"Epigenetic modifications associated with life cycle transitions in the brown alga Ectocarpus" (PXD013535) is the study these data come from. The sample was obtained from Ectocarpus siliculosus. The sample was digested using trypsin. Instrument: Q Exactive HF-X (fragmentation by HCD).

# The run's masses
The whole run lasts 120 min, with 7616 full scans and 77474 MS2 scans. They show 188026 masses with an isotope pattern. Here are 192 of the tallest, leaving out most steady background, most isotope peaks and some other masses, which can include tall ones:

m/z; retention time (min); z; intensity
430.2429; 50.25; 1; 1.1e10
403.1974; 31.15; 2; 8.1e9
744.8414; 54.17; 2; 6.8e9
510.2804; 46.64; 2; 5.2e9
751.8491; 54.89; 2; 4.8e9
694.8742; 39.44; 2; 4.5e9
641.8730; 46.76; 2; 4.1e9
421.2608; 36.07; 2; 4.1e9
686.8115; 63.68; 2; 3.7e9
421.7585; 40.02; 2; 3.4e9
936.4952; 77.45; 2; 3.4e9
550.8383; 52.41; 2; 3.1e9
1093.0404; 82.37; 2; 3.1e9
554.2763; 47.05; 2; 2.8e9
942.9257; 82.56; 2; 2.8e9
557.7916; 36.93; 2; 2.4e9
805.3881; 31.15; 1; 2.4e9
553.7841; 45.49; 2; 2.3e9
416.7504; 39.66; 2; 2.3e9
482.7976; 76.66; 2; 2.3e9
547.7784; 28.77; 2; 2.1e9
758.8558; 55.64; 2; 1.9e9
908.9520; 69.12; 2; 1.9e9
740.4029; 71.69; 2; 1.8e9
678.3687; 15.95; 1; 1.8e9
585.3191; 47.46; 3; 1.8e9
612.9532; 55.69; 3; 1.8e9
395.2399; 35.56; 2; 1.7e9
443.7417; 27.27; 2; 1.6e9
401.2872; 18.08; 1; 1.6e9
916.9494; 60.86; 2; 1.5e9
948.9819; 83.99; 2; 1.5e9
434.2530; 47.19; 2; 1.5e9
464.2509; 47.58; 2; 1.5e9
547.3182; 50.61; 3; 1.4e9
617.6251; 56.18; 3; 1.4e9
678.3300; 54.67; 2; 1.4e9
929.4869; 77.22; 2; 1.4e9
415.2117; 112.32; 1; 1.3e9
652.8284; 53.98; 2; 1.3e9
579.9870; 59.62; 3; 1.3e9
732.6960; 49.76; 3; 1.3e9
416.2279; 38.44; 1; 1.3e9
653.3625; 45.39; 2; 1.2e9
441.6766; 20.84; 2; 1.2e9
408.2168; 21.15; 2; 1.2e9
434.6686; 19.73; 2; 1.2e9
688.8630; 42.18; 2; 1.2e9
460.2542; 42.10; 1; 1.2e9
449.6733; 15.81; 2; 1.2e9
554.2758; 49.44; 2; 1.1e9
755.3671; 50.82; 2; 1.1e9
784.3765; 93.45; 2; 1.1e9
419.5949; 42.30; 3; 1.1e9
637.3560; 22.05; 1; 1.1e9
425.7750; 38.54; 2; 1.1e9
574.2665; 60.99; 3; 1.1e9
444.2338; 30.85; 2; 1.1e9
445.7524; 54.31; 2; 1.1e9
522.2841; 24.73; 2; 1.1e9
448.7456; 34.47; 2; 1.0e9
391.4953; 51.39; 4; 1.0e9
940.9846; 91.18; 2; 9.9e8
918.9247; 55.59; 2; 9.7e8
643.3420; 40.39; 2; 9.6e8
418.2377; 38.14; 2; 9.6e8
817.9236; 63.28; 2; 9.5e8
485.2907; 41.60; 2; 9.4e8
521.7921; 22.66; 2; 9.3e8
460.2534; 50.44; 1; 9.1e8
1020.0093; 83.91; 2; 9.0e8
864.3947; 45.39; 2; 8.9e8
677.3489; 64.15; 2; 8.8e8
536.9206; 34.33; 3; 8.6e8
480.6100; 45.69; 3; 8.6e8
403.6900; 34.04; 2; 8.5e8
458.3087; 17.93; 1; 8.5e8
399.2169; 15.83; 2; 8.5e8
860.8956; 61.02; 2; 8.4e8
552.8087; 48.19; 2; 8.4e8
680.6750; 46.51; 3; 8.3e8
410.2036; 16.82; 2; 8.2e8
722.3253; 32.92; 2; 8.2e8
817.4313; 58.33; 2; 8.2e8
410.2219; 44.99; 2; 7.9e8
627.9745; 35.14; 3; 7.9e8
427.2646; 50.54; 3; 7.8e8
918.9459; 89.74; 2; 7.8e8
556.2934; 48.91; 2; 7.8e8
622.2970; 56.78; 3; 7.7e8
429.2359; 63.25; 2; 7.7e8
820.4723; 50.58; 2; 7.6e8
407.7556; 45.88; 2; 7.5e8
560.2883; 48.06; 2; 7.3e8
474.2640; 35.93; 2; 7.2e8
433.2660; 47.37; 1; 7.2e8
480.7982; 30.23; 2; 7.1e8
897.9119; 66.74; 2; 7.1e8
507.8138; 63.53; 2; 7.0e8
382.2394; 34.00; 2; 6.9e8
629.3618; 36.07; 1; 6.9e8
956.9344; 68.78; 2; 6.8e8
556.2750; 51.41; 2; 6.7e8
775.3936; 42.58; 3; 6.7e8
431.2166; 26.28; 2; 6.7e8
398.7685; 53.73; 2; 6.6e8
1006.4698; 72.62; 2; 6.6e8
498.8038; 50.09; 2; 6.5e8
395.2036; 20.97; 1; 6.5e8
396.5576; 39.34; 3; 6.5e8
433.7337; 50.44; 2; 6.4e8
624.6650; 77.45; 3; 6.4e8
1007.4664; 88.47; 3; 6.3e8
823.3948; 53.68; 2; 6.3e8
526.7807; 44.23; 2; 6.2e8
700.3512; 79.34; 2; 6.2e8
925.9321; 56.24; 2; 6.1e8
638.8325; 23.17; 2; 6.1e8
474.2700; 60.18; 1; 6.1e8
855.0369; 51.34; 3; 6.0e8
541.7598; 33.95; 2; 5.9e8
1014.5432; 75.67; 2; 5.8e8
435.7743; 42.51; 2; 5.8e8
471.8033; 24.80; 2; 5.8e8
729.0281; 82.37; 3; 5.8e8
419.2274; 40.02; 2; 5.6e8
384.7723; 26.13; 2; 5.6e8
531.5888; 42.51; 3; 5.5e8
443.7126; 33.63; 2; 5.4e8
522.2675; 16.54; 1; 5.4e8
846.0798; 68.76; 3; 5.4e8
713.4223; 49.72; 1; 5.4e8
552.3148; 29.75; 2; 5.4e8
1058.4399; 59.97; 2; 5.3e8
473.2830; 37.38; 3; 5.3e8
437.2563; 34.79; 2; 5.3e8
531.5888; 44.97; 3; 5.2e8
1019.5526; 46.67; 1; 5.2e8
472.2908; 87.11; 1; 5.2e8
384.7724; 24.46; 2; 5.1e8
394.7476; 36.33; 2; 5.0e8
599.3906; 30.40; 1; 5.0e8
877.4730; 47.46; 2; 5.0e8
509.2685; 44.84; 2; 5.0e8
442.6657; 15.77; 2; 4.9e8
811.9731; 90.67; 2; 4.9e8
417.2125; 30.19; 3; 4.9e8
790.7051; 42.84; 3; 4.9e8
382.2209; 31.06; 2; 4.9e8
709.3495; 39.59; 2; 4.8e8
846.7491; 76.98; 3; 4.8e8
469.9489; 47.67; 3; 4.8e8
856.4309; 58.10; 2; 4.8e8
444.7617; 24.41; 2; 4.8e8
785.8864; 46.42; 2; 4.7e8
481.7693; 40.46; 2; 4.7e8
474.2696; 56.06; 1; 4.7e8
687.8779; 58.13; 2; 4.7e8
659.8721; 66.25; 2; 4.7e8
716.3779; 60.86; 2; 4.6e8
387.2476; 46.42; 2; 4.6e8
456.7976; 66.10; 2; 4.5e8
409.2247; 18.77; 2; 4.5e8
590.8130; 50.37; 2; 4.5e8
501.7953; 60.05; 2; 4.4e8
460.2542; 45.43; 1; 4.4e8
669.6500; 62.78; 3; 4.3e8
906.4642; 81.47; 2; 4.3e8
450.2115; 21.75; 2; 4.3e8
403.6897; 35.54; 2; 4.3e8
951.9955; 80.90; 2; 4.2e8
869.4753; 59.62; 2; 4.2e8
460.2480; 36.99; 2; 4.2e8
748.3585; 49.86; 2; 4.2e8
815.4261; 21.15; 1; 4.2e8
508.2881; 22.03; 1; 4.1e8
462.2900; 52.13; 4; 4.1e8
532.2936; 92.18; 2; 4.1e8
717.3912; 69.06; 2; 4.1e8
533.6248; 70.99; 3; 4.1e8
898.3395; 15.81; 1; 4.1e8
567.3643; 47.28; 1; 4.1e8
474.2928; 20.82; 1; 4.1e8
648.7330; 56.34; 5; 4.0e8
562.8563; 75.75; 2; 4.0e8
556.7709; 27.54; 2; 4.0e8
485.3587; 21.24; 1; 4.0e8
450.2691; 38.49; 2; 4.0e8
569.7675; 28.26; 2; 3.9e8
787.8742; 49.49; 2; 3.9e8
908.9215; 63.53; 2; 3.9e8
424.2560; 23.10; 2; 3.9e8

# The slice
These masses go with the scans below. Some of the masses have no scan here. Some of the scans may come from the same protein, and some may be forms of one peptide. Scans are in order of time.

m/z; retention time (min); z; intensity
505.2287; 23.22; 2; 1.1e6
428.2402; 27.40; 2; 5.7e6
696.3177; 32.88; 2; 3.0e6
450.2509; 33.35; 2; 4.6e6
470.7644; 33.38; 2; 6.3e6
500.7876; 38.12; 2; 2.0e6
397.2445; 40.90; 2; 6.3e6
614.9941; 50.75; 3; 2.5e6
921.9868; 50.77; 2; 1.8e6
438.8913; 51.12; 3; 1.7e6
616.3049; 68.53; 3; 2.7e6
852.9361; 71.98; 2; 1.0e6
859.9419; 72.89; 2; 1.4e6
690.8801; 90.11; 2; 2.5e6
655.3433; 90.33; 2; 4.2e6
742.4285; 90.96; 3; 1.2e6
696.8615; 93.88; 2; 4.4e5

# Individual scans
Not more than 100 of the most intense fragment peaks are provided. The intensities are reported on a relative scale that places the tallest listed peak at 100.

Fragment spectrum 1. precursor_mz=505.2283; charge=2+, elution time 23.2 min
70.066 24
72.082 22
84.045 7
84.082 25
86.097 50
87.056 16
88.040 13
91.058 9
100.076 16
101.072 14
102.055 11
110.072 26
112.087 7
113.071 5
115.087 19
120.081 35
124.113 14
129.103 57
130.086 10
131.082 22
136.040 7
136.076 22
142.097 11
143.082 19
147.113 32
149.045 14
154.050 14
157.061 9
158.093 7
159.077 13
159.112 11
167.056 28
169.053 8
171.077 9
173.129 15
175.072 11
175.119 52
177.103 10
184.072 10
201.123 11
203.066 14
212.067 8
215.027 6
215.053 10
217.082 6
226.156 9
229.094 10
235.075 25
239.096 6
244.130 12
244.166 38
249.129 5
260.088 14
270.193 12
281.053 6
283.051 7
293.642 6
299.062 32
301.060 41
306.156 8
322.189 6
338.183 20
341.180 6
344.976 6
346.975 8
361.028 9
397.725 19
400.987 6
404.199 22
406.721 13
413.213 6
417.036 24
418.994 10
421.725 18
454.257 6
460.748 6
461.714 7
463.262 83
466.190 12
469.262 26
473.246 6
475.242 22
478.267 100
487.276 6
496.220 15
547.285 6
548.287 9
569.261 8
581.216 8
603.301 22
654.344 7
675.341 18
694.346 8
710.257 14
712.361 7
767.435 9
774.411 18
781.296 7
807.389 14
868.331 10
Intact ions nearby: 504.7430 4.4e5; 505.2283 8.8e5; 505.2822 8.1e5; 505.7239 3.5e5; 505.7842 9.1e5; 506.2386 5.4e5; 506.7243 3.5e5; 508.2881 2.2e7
Annotated peaks: imm. Q-NH3 at 84.045, imm. D at 88.040, imm. Q at 101.072, imm. H at 110.072, imm. R-NH3 at 112.087, imm. F at 120.081, imm. Y at 136.076, y1-NH3 at 158.093, a2 at 175.072, y1 at 175.119, b2 at 203.066, b3 at 260.088, y4-NH3++ at 293.642, y2 at 338.183, y6++ at 404.199, y7++ at 461.714, y3 at 475.242, parent-H2O++ at 496.220, y4 at 603.301, y6 at 807.389
Best hit: SDGFQHYR 99%

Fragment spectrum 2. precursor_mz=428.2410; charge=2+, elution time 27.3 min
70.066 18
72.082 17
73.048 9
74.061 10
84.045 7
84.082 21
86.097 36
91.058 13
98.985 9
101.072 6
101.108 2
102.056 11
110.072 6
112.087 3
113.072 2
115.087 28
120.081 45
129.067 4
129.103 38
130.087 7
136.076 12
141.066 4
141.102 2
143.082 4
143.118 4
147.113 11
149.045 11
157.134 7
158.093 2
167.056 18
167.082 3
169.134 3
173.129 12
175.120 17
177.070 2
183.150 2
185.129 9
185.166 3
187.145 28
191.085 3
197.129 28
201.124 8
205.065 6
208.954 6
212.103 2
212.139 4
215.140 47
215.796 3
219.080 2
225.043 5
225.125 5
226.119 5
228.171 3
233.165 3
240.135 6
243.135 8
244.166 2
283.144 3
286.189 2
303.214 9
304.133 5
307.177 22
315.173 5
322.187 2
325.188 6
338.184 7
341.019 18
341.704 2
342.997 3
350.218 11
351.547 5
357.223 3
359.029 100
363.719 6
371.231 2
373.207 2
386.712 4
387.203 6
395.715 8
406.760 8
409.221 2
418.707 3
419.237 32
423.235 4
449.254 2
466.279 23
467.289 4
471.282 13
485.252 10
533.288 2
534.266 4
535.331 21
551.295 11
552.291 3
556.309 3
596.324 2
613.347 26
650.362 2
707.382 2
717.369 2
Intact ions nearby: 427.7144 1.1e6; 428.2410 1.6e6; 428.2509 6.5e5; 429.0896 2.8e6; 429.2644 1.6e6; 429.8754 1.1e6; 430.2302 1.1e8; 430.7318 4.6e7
Annotated peaks: imm. V at 72.082, imm. T at 74.061, imm. L/I at 86.097, imm. R-NH3 at 112.087, imm. F at 120.081, imm. Y at 136.076, y1-NH3 at 158.093, a2 at 173.129, y1 at 175.120, b2 at 201.124, b3-H2O at 240.135, y2 at 338.184, b4 at 371.231, parent-H2O++ at 419.237, y3 at 485.252
Best hit: VTGLFYR 30%
Further peaks fit a co-eluting peptide: M[Oxidation]GVQTFR/2 at m/z 427.71, with b2 at 205.065, b3 at 304.133, y2 at 322.187, y3 at 423.235, y4 at 551.295, y5 at 650.362, y6 at 707.382

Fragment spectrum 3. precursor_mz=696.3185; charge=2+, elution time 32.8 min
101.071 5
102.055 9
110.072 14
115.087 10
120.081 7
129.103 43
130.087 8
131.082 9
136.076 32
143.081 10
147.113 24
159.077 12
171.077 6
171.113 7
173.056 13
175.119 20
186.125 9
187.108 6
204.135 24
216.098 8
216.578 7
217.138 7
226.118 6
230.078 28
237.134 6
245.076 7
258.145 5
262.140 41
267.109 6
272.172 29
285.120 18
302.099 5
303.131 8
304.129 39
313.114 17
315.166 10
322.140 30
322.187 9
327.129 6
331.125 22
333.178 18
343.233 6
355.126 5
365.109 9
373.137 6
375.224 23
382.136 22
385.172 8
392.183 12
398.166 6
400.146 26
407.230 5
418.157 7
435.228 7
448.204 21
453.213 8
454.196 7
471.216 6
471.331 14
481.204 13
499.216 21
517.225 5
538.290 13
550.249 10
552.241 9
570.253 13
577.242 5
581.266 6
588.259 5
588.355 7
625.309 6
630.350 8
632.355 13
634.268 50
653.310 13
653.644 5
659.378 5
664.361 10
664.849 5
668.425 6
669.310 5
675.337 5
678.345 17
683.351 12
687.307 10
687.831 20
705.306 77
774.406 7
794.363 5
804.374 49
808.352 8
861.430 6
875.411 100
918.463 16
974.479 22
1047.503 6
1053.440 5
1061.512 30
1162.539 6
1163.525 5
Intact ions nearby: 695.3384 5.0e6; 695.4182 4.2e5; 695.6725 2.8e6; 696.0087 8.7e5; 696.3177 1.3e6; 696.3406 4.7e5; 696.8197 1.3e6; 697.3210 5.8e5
Annotated peaks: imm. E at 102.055, y1-H2O at 129.103, y1-NH3 at 130.087, int GT-CO at 131.082, y1 at 147.113, int GT at 159.077, int VA at 171.113, b2 at 173.056, y2-H2O at 186.125, y2-NH3 at 187.108, y2 at 204.135, int GGT at 216.098, b3 at 230.078, int ED at 245.076, int SVA at 258.145, int GED at 302.099, a4 at 303.131, b4-H2O at 313.114, y3-H2O at 315.166, b4 at 331.125, y3 at 333.178, int AGED at 373.137, b5-H2O at 400.146, b5 at 418.157, y4 at 448.204, b6-H2O at 499.216, b6 at 517.225, b7-H2O at 570.253, y5 at 577.242, b7 at 588.259, y6 at 634.268, parent-H2O++ at 687.307, y7 at 705.306, y8 at 804.374, y9 at 875.411, y10 at 974.479, y11 at 1061.512
Best hit: DGGTSVAVAGEDEGK 99%

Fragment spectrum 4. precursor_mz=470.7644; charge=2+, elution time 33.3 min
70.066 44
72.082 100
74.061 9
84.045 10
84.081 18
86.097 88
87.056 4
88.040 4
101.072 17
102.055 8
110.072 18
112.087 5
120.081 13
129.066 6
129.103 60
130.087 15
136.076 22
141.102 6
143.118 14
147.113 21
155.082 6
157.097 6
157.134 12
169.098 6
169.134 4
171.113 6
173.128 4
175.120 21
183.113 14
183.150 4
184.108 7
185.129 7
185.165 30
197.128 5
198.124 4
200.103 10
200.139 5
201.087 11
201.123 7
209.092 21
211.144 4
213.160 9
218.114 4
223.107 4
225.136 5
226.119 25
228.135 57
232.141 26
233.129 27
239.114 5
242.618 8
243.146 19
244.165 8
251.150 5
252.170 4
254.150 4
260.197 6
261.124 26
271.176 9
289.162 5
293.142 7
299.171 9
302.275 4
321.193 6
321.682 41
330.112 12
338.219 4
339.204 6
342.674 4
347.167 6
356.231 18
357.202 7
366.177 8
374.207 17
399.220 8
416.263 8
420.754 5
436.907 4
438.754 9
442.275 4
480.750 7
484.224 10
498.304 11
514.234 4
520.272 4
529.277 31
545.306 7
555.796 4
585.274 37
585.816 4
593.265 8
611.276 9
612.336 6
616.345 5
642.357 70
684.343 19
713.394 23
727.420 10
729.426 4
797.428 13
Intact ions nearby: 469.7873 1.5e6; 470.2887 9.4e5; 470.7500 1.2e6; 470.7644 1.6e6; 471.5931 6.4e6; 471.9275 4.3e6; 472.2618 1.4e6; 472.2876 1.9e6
Annotated peaks: imm. P at 70.066, imm. V at 72.082, imm. E-H2O at 84.045, imm. L/I at 86.097, a2 at 101.072, imm. E at 102.055, imm. R-NH3 at 112.087, b2 at 129.066, y1 at 175.120, a3 at 200.139, b3 at 228.135, a4 at 271.176, b4 at 299.171, y5++ at 321.682, y6++ at 357.202, y3 at 416.263, y4 at 545.306, y5 at 642.357, y6 at 713.394
Best hit: AGVAPELQR 99%
Further peaks fit a co-eluting peptide: NKIPYLVTHDGR/3 at m/z 471.59, with y2 at 232.141, b2 at 243.146, y3 at 347.167, b3 at 356.231, y4 at 484.224, y5 at 585.274, b5 at 616.345, y6 at 684.343, b6 at 729.426, y7 at 797.428

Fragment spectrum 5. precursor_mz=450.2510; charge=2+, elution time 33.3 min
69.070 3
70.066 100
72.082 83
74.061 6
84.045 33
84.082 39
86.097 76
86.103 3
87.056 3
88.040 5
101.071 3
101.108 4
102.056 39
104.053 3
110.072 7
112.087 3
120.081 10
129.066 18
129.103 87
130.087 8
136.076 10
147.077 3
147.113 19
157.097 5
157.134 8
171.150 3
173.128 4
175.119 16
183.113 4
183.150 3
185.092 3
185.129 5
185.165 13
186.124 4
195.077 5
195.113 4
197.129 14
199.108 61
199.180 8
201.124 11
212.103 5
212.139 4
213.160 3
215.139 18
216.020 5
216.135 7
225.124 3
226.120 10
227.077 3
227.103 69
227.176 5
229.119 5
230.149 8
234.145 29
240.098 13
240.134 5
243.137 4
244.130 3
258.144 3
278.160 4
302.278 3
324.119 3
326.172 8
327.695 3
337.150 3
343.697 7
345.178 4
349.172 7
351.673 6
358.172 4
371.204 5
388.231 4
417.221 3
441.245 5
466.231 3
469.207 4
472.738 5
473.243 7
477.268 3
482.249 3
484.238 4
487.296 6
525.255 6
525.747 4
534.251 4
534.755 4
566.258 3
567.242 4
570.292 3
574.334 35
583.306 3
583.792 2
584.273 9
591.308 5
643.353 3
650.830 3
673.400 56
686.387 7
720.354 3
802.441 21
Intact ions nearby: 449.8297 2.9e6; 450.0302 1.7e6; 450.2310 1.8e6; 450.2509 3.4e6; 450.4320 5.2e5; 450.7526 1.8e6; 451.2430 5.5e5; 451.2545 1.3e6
Annotated peaks: imm. P at 70.066, imm. V at 72.082, imm. E-H2O at 84.045, imm. N at 87.056, imm. E at 102.056, imm. R-NH3 at 112.087, y1 at 175.119, a2 at 199.108, b2 at 227.103, b3 at 326.172, y3-NH3 at 371.204, y3 at 388.231, parent-H2O++ at 441.245, y4 at 487.296, y5 at 574.334, y6 at 673.400, y7 at 802.441
Best hit: PEVSVNVR 99%

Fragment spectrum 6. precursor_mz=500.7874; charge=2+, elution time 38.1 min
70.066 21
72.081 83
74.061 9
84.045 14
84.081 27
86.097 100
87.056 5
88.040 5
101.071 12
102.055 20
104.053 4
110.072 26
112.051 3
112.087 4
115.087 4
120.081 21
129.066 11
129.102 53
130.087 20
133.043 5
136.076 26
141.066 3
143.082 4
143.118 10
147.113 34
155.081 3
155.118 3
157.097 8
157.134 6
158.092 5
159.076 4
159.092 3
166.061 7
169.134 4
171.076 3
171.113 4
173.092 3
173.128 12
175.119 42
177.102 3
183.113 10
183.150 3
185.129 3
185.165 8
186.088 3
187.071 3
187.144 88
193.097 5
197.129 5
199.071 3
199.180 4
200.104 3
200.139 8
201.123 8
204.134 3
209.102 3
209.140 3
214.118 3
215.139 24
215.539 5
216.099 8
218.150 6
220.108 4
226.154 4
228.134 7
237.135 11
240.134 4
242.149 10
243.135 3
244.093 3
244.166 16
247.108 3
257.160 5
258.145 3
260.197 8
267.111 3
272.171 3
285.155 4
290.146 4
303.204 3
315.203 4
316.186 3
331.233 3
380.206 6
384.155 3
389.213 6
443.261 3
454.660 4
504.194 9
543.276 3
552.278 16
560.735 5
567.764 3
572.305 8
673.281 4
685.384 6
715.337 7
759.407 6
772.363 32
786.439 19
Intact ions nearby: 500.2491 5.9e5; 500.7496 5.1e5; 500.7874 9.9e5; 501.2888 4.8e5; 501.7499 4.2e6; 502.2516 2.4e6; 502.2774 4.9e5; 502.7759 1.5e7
Annotated peaks: imm. P at 70.066, a1 at 74.061, imm. E-H2O at 84.045, imm. K-NH3 at 84.081, imm. L/I at 86.097, imm. Q at 101.071, imm. E at 102.055, y1-H2O at 129.102, y1-NH3 at 130.087, y1 at 147.113, a2 at 187.144, b2-H2O at 197.129, b2 at 215.139, y2-H2O at 226.154, y2 at 244.166, y3 at 315.203, b3 at 316.186, y4 at 443.261, y5 at 572.305, y6 at 685.384, y7 at 786.439
Best hit: TLTLEQAPK 99%
Further peaks fit a co-eluting peptide: AGVGYYVDR/2 at m/z 500.25, with b2 at 129.066, y1 at 175.119, b3 at 228.134, b4 at 285.155, y2 at 290.146, y3 at 389.213, y4 at 552.278, y5 at 715.337, y6 at 772.363

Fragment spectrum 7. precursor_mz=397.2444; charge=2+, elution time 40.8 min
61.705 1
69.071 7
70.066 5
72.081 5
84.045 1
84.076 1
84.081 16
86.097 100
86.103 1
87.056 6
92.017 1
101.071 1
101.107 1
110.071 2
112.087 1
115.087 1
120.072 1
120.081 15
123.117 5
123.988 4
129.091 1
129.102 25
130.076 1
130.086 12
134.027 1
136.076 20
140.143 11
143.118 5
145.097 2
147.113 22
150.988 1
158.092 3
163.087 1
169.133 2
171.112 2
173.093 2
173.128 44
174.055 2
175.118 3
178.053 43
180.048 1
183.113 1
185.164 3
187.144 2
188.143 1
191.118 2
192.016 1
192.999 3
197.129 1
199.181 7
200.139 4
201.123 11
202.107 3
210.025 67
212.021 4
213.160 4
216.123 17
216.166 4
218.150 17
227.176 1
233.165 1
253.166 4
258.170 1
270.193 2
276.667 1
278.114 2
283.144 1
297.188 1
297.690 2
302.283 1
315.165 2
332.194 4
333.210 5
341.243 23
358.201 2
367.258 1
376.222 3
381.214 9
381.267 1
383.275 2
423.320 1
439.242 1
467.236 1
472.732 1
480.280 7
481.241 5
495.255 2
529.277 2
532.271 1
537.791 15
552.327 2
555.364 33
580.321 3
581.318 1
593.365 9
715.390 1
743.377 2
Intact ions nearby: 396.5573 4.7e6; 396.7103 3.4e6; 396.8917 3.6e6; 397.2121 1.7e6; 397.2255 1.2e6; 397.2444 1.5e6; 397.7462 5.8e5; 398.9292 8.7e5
Annotated peaks: imm. V at 72.081, imm. K-NH3 at 84.081, imm. L/I at 86.097, imm. K at 101.107, y1-H2O at 129.102, y1-NH3 at 130.086, imm. Y at 136.076, y1 at 147.113, a2 at 173.128, b2-H2O at 183.113, y2-H2O at 200.139, b2 at 201.123, y2 at 218.150, y5++ at 297.188, int IVY at 376.222, y3 at 381.214, y4 at 480.280, y5 at 593.365
Best hit: SLIVYAK 80%

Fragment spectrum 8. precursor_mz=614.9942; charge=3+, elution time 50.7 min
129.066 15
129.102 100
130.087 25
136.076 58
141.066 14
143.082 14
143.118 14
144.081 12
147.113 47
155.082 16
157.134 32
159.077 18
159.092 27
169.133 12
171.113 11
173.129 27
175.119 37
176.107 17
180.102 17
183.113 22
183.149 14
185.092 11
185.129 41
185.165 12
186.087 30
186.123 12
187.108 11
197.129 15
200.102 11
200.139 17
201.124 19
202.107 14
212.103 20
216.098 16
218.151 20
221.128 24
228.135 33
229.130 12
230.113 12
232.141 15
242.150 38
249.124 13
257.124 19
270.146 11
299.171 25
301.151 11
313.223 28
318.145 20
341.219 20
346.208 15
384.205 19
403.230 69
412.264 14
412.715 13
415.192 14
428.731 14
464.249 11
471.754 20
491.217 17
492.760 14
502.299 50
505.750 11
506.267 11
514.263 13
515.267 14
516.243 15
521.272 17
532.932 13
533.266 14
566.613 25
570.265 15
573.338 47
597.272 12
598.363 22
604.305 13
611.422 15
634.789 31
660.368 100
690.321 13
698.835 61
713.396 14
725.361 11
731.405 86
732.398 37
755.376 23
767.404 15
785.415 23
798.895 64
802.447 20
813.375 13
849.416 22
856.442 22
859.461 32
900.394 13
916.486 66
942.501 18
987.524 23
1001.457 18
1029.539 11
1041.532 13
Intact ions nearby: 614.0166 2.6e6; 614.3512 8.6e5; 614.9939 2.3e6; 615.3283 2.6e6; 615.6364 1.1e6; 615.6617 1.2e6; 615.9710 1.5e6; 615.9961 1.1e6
Annotated peaks: y1-H2O at 129.102, y1-NH3 at 130.087, y1 at 147.113, a2 at 157.134, b2 at 185.129, int AGG at 186.087, int GAA at 200.102, y2-H2O at 200.139, y2-NH3 at 201.124, int ASA-H2O at 212.103, int ASG at 216.098, y2 at 218.151, int AGV at 228.135, int ASA at 230.113, b3 at 242.150, int GAAG at 257.124, int AGVA at 299.171, int ASAA at 301.151, a4 at 313.223, b4 at 341.219, y4 at 346.208, y5 at 403.230, y6 at 502.299, y14-NH3++ at 521.272, y7 at 573.338, y8 at 660.368, y9-H2O at 713.396, y9 at 731.405, b10-H2O at 767.404, b10 at 785.415, y10 at 802.447, y11 at 859.461, y12 at 916.486, y13 at 987.524, b14 at 1041.532
Best hit: LAGVASAASGAAGGAASAVGGAAK 99%

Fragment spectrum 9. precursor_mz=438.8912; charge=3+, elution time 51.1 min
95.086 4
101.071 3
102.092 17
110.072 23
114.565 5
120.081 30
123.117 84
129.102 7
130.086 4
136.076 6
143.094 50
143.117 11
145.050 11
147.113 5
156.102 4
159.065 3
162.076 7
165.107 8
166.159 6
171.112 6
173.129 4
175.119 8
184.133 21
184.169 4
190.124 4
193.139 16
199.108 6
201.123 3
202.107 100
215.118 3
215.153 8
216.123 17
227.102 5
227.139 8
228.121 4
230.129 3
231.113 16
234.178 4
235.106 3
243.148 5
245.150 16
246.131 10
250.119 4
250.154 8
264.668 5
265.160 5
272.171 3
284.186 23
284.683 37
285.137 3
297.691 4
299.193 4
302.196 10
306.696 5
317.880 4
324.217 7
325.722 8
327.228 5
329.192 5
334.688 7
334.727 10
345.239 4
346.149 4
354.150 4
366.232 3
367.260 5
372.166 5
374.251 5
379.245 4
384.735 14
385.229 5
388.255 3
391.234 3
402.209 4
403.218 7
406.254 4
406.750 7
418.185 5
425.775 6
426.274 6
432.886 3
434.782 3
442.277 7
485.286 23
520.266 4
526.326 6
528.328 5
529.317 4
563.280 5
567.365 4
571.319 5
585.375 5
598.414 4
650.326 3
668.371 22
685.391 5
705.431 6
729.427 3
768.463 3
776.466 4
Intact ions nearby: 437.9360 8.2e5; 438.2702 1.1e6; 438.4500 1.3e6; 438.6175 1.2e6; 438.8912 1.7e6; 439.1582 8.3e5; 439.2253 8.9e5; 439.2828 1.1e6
Annotated peaks: a1 at 101.071, imm. H at 110.072, imm. F at 120.081, y1 at 175.119, y2 at 272.171, y3 at 329.192, y6++ at 334.688, y7++ at 403.218, parent-H2O+++ at 432.886, y4 at 442.277, y9++ at 520.266, y5 at 571.319, y6 at 668.371
Best hit: QFSFHPELGPR 90%

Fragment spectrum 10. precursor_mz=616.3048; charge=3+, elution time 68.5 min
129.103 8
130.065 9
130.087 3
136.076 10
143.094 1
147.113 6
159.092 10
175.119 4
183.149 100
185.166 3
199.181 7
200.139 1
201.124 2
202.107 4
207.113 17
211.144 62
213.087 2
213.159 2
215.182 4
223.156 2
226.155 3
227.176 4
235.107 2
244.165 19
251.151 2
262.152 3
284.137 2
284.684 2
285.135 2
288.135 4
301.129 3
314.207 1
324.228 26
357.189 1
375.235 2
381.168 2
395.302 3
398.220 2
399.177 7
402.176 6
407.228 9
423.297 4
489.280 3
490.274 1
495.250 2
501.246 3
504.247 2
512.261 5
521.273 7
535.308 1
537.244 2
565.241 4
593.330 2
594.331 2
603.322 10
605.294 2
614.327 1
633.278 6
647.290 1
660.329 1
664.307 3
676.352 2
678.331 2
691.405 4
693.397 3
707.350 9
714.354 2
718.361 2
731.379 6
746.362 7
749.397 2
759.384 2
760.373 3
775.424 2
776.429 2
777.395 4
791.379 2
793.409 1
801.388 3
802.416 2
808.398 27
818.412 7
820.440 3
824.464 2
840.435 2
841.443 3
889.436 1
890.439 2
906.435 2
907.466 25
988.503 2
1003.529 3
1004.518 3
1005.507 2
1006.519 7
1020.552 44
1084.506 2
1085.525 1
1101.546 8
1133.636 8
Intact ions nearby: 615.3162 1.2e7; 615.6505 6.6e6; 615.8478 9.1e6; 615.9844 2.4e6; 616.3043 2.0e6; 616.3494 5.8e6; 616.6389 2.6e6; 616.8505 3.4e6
Annotated peaks: imm. W at 159.092, y1 at 175.119, a2 at 207.113, b2 at 235.107, y2 at 262.152, y6-H2O++ at 357.189, y3 at 375.235, y4 at 489.280, y5 at 603.322, b5 at 633.278, y11++ at 676.352, y6-NH3 at 714.354, y6 at 731.379, b6 at 746.362, y7-NH3 at 801.388, y7 at 818.412, y9 at 1101.546
Best hit: SFNFHIPWSQNNISR 99%

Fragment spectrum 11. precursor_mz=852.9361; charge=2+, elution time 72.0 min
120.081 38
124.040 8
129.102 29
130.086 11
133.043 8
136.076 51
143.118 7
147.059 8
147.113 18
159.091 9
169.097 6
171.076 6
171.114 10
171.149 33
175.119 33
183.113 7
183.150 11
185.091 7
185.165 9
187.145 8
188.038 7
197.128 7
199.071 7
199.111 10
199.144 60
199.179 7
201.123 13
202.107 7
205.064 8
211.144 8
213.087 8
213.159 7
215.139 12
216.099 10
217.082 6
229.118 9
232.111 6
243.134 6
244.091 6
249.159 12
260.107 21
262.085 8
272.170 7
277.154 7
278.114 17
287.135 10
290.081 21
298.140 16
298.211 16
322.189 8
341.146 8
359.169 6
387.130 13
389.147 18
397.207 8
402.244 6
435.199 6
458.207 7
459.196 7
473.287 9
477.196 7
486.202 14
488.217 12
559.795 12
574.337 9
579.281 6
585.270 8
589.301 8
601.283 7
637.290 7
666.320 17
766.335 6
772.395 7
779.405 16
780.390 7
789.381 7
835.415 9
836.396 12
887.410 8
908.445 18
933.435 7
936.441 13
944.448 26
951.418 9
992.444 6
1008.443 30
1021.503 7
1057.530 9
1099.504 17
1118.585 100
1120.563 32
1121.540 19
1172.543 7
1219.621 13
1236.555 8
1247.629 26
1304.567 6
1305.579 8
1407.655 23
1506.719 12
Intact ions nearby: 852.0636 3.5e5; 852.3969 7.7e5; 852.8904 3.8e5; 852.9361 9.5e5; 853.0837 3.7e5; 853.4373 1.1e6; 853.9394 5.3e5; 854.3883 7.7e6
Annotated peaks: imm. F at 120.081, imm. C(cam) at 133.043, a2 at 171.149, y1 at 175.119, b2 at 199.144, b3 at 298.211, y2 at 322.189, int VC[Carbamidomethyl]E at 389.147, int VC[Carbamidomethyl]EP at 486.202, int VVC[Carbamidomethyl]E at 488.217, y9++ at 559.795, y5 at 666.320, y6 at 779.405, y7 at 908.445, y9 at 1118.585, y10 at 1247.629, y11 at 1407.655, y12 at 1506.719
Best hit: VVVC[Carbamidomethyl]EPIELSQEFR 99%

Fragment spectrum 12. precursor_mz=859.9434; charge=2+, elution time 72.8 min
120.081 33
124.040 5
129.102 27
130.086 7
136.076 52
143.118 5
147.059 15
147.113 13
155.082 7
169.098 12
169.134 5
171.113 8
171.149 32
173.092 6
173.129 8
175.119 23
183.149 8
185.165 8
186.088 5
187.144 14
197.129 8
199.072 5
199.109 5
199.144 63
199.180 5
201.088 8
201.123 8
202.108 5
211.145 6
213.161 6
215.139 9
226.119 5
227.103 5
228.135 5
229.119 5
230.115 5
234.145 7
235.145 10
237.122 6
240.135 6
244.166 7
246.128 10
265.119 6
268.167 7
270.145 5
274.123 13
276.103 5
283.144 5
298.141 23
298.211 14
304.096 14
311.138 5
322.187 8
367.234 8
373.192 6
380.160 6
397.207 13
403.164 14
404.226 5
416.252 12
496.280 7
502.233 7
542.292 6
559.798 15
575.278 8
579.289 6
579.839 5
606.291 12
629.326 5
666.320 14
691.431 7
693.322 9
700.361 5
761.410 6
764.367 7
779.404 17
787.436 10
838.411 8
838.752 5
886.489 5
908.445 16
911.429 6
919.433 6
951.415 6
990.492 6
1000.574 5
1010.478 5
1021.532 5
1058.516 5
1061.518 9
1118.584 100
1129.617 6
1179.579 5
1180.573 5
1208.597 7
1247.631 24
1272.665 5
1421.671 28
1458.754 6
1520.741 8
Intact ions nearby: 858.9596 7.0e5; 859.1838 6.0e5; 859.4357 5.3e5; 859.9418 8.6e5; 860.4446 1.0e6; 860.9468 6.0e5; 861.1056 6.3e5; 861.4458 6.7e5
Relative to scan 11, this peptide measures about 14.01 Da heavier. Shared peaks include scan 11's y1, y2, y5, y6, y7, y9, y9++ and y10. Moved by the same mass: that scan's y11 to 1421.671, y12 to 1520.741.
Annotated peaks: imm. F at 120.081, a2 at 171.149, y1 at 175.119, b2 at 199.144, b3 at 298.211, y2 at 322.187, int VVC[Propionamide] at 373.192, int VC[Propionamide]E at 403.164, int VVC[Propionamide]E at 502.233, y9++ at 559.798, y4 at 579.289, y5 at 666.320, y6 at 779.404, y7 at 908.445, y8 at 1021.532, y9 at 1118.584, y10 at 1247.631, y11 at 1421.671, y12 at 1520.741
Best hit: VVVC[Propionamide]EPIELSQEFR 90%

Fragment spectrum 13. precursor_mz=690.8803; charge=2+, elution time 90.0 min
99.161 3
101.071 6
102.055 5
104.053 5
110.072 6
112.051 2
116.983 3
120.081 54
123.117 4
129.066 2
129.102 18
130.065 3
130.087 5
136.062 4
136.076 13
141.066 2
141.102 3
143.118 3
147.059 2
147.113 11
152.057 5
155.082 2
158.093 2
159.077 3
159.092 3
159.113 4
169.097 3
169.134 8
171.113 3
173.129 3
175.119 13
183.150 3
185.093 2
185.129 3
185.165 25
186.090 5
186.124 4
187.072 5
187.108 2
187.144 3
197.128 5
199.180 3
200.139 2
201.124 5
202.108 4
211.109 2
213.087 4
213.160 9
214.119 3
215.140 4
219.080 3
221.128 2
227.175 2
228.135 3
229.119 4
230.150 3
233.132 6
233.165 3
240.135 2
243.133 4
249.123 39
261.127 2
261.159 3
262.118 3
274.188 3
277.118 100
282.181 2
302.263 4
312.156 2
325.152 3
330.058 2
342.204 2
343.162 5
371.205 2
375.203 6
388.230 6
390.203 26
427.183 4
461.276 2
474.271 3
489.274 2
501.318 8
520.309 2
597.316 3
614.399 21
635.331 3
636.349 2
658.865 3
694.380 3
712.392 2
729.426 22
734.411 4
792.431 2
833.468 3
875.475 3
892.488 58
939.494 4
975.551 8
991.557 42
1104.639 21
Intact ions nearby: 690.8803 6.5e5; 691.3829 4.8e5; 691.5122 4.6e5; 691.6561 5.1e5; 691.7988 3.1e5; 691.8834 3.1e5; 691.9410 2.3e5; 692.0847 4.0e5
Annotated peaks: imm. E at 102.055, imm. F at 120.081, imm. Y at 136.076, y1-NH3 at 158.093, y1 at 175.119, int IV-CO at 185.165, int NV-CO at 186.124, int LL-CO at 199.180, int LN-CO at 200.139, int DL-CO at 201.124, int IV at 213.160, int NV at 214.119, int EI-CO at 215.140, int LL at 227.175, int LN at 228.135, int DL at 229.119, int EI at 243.133, a2 at 249.123, y2 at 274.188, b2 at 277.118, int EIV at 342.204, y3-NH3 at 371.205, y3 at 388.230, b3 at 390.203, a4 at 461.276, b4 at 489.274, y4 at 501.318, y5 at 614.399, y6 at 729.426, y7 at 892.488, y8 at 991.557, y9 at 1104.639
Best hit: FEIVYDLLNVR 99%

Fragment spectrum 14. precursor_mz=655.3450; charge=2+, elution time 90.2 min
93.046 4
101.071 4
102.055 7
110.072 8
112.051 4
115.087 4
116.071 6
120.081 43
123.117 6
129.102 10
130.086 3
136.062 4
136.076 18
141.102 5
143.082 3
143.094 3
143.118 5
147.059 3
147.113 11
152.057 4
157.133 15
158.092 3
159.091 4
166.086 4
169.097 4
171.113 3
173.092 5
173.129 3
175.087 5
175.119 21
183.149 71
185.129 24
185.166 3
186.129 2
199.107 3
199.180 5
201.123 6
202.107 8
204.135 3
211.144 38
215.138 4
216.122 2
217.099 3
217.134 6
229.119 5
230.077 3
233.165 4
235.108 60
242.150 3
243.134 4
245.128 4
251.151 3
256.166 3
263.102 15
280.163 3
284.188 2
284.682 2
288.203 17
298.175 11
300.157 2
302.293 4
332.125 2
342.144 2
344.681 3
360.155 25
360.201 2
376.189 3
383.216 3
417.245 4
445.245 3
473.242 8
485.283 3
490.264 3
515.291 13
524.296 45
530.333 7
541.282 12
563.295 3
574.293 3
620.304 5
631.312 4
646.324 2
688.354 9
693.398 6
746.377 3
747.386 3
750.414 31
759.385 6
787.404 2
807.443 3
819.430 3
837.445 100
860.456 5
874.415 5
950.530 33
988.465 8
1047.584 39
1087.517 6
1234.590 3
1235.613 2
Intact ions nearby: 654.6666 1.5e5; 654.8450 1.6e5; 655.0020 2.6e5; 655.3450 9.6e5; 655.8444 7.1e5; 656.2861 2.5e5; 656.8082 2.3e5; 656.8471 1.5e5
Annotated peaks: imm. E at 102.055, imm. F at 120.081, imm. Y at 136.076, y1-NH3 at 158.092, int LS-CO at 173.129, y1 at 175.119, int PL-CO at 183.149, int LS at 201.123, int PL at 211.144, int LE-CO at 215.138, int FP-CO at 217.134, a2 at 235.108, int LE at 243.134, int FP at 245.128, b2 at 263.102, int PLS-H2O at 280.163, y2 at 288.203, int PLS at 298.175, b3-H2O at 342.144, b3 at 360.155, y3 at 417.245, a4 at 445.245, b4 at 473.242, y9-H2O++ at 515.291, y9++ at 524.296, y4 at 530.333, y5 at 693.398, y6 at 750.414, y7-H2O at 819.430, y7 at 837.445, y8 at 950.530, y9 at 1047.584
Best hit: DFPLSGYLELR 99%

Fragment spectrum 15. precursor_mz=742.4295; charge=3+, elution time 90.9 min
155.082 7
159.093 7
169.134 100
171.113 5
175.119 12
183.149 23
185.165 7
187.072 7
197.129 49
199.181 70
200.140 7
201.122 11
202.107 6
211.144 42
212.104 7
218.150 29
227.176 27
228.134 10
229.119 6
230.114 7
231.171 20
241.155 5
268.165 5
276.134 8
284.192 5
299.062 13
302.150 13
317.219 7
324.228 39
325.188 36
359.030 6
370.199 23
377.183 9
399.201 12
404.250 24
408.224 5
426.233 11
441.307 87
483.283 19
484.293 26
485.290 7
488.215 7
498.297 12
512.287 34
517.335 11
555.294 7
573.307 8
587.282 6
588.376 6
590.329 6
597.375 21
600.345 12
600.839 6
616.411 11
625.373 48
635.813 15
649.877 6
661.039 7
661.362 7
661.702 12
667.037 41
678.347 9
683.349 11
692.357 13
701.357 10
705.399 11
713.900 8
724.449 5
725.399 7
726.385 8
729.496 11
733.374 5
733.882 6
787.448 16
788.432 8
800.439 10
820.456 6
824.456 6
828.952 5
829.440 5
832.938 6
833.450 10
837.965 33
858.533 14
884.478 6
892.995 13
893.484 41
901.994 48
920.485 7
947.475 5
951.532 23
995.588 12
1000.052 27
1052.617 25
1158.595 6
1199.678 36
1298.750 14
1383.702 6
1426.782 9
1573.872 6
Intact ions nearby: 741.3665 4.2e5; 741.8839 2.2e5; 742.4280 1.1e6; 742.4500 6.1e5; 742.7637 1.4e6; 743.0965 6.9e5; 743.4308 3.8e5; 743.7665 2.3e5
Annotated peaks: a2 at 199.181, y2-H2O at 200.140, y2-NH3 at 201.122, y2 at 218.150, b2 at 227.176, y3 at 317.219, b3 at 324.228, int PVQ at 325.188, int QTF at 377.183, y4 at 404.250, int PVQT at 426.233, y9++ at 498.297, y5 at 517.335, int PVQTF at 573.307, y11++ at 600.345, y6 at 616.411, y12++ at 649.877, y18+++ at 667.037, y13-NH3++ at 705.399, y13++ at 713.900, y7 at 729.496, y14++ at 787.448, y15-H2O++ at 828.952, y15++ at 837.965, y8 at 858.533, y16-H2O++ at 892.995, y16-NH3++ at 893.484, y16++ at 901.994, y17++ at 951.532, y9 at 995.588, y18++ at 1000.052, y10 at 1052.617, y11 at 1199.678, y12 at 1298.750, y14 at 1573.872
Best hit: LLPVQTFQVFGHEIVISVAK 99%

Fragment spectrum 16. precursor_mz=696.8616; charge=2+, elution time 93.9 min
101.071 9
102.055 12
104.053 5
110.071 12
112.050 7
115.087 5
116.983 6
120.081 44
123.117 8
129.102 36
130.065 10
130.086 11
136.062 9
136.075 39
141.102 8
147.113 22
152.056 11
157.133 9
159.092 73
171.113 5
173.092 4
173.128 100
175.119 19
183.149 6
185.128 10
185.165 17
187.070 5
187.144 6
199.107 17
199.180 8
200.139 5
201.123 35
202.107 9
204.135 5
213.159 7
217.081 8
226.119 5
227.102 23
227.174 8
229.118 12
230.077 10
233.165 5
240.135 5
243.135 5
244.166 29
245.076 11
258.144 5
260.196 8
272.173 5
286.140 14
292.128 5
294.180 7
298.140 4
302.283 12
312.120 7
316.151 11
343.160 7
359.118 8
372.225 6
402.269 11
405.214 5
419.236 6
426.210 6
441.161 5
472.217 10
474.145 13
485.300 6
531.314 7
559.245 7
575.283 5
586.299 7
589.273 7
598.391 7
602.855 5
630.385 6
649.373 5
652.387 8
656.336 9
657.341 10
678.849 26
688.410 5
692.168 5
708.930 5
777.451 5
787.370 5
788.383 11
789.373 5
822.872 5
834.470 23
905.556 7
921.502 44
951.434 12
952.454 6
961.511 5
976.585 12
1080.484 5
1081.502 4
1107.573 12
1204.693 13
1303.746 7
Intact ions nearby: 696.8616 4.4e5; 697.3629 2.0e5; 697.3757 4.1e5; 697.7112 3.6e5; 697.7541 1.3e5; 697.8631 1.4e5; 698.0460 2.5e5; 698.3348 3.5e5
Annotated peaks: imm. E at 102.055, imm. F at 120.081, y1-H2O at 129.102, y1-NH3 at 130.086, y1 at 147.113, imm. W at 159.092, a3 at 258.144, y2 at 260.196, b3 at 286.140, int SGF at 292.128, y4 at 402.269, b4 at 472.217, y5 at 531.314, b5 at 559.245, y6 at 630.385, y7 at 777.451, y8 at 834.470, y9 at 921.502, y10 at 1107.573
Best hit: GDLWSGFVEAALK 99%
Further peaks fit a co-eluting peptide: SLDENDLVDIAGHILLQPK/3 at m/z 697.38, with b2 at 201.123, y2 at 244.166, b3 at 316.151, y3 at 372.225, y5 at 598.391, y8 at 905.556

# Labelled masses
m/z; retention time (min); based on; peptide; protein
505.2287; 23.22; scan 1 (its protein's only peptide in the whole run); SDGFQHYR; DNA sliding clamp PCNA (D7FVX7) (rests on one peptide)
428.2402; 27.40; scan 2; VTGLFYR (only a guess); ubiquitinyl hydrolase 1 (D7FJX3), if the peptide is right
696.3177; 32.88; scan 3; DGGTSVAVAGEDEGK; Uncharacterized protein (D7FVT7)
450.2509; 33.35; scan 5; PEVSVNVR; Ubiquitin family protein, expressed (D7FR67)
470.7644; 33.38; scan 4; AGVAPELQR; Ubiquitin family protein, expressed (D7FR67)
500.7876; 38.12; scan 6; TLTLEQAPK; ubiquitinyl hydrolase 1 (D7FJX3)
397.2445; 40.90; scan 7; SLIVYAK (uncertain); nad9, if the peptide is right
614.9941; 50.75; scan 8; LAGVASAASGAAGGAASAVGGAAK; Uncharacterized protein (D7FVT7)
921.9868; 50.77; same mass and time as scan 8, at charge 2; LAGVASAASGAAGGAASAVGGAAK; Uncharacterized protein (D7FVT7)
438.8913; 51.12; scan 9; QFSFHPELGPR; ubiquitinyl hydrolase 1 (D7FJX3)
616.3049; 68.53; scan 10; SFNFHIPWSQNNISR; nad9
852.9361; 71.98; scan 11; VVVC[Carbamidomethyl]EPIELSQEFR; nad9
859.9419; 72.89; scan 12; VVVC[Propionamide]EPIELSQEFR; nad9
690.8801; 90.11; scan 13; FEIVYDLLNVR; nad9
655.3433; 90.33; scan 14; DFPLSGYLELR; nad9
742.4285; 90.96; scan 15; LLPVQTFQVFGHEIVISVAK; nad9
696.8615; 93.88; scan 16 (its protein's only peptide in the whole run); GDLWSGFVEAALK; Pseudouridylate synthase, putative (D8LDS4) (rests on one peptide)

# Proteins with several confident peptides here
- Scans 3 and 8: 2 peptides of Uncharacterized protein (Esi_0003_0019, D7FVT7). These scans cover residues 94-108 and 191-214 of its 375 residues.
- Scans 4 and 5: 2 peptides of Ubiquitin family protein, expressed (Esi_0211_0010, D7FR67). These scans cover residues 2-9 and 37-45 of its 564 residues.
- Scans 6 and 9: 2 peptides of ubiquitinyl hydrolase 1 (Esi_0138_0059, D7FJX3). These scans cover residues 650-658 and 666-676 of its 772 residues. Scan 2 may belong here too.
- Scans 10, 11, 12, 13, 14 and 15: 5 peptides of NADH dehydrogenase subunit 9 (nad9, E6ZES7). These scans cover residues 15-34, 70-80, 145-155 and 162-190 of its 190 residues. Scan 7 may belong here too.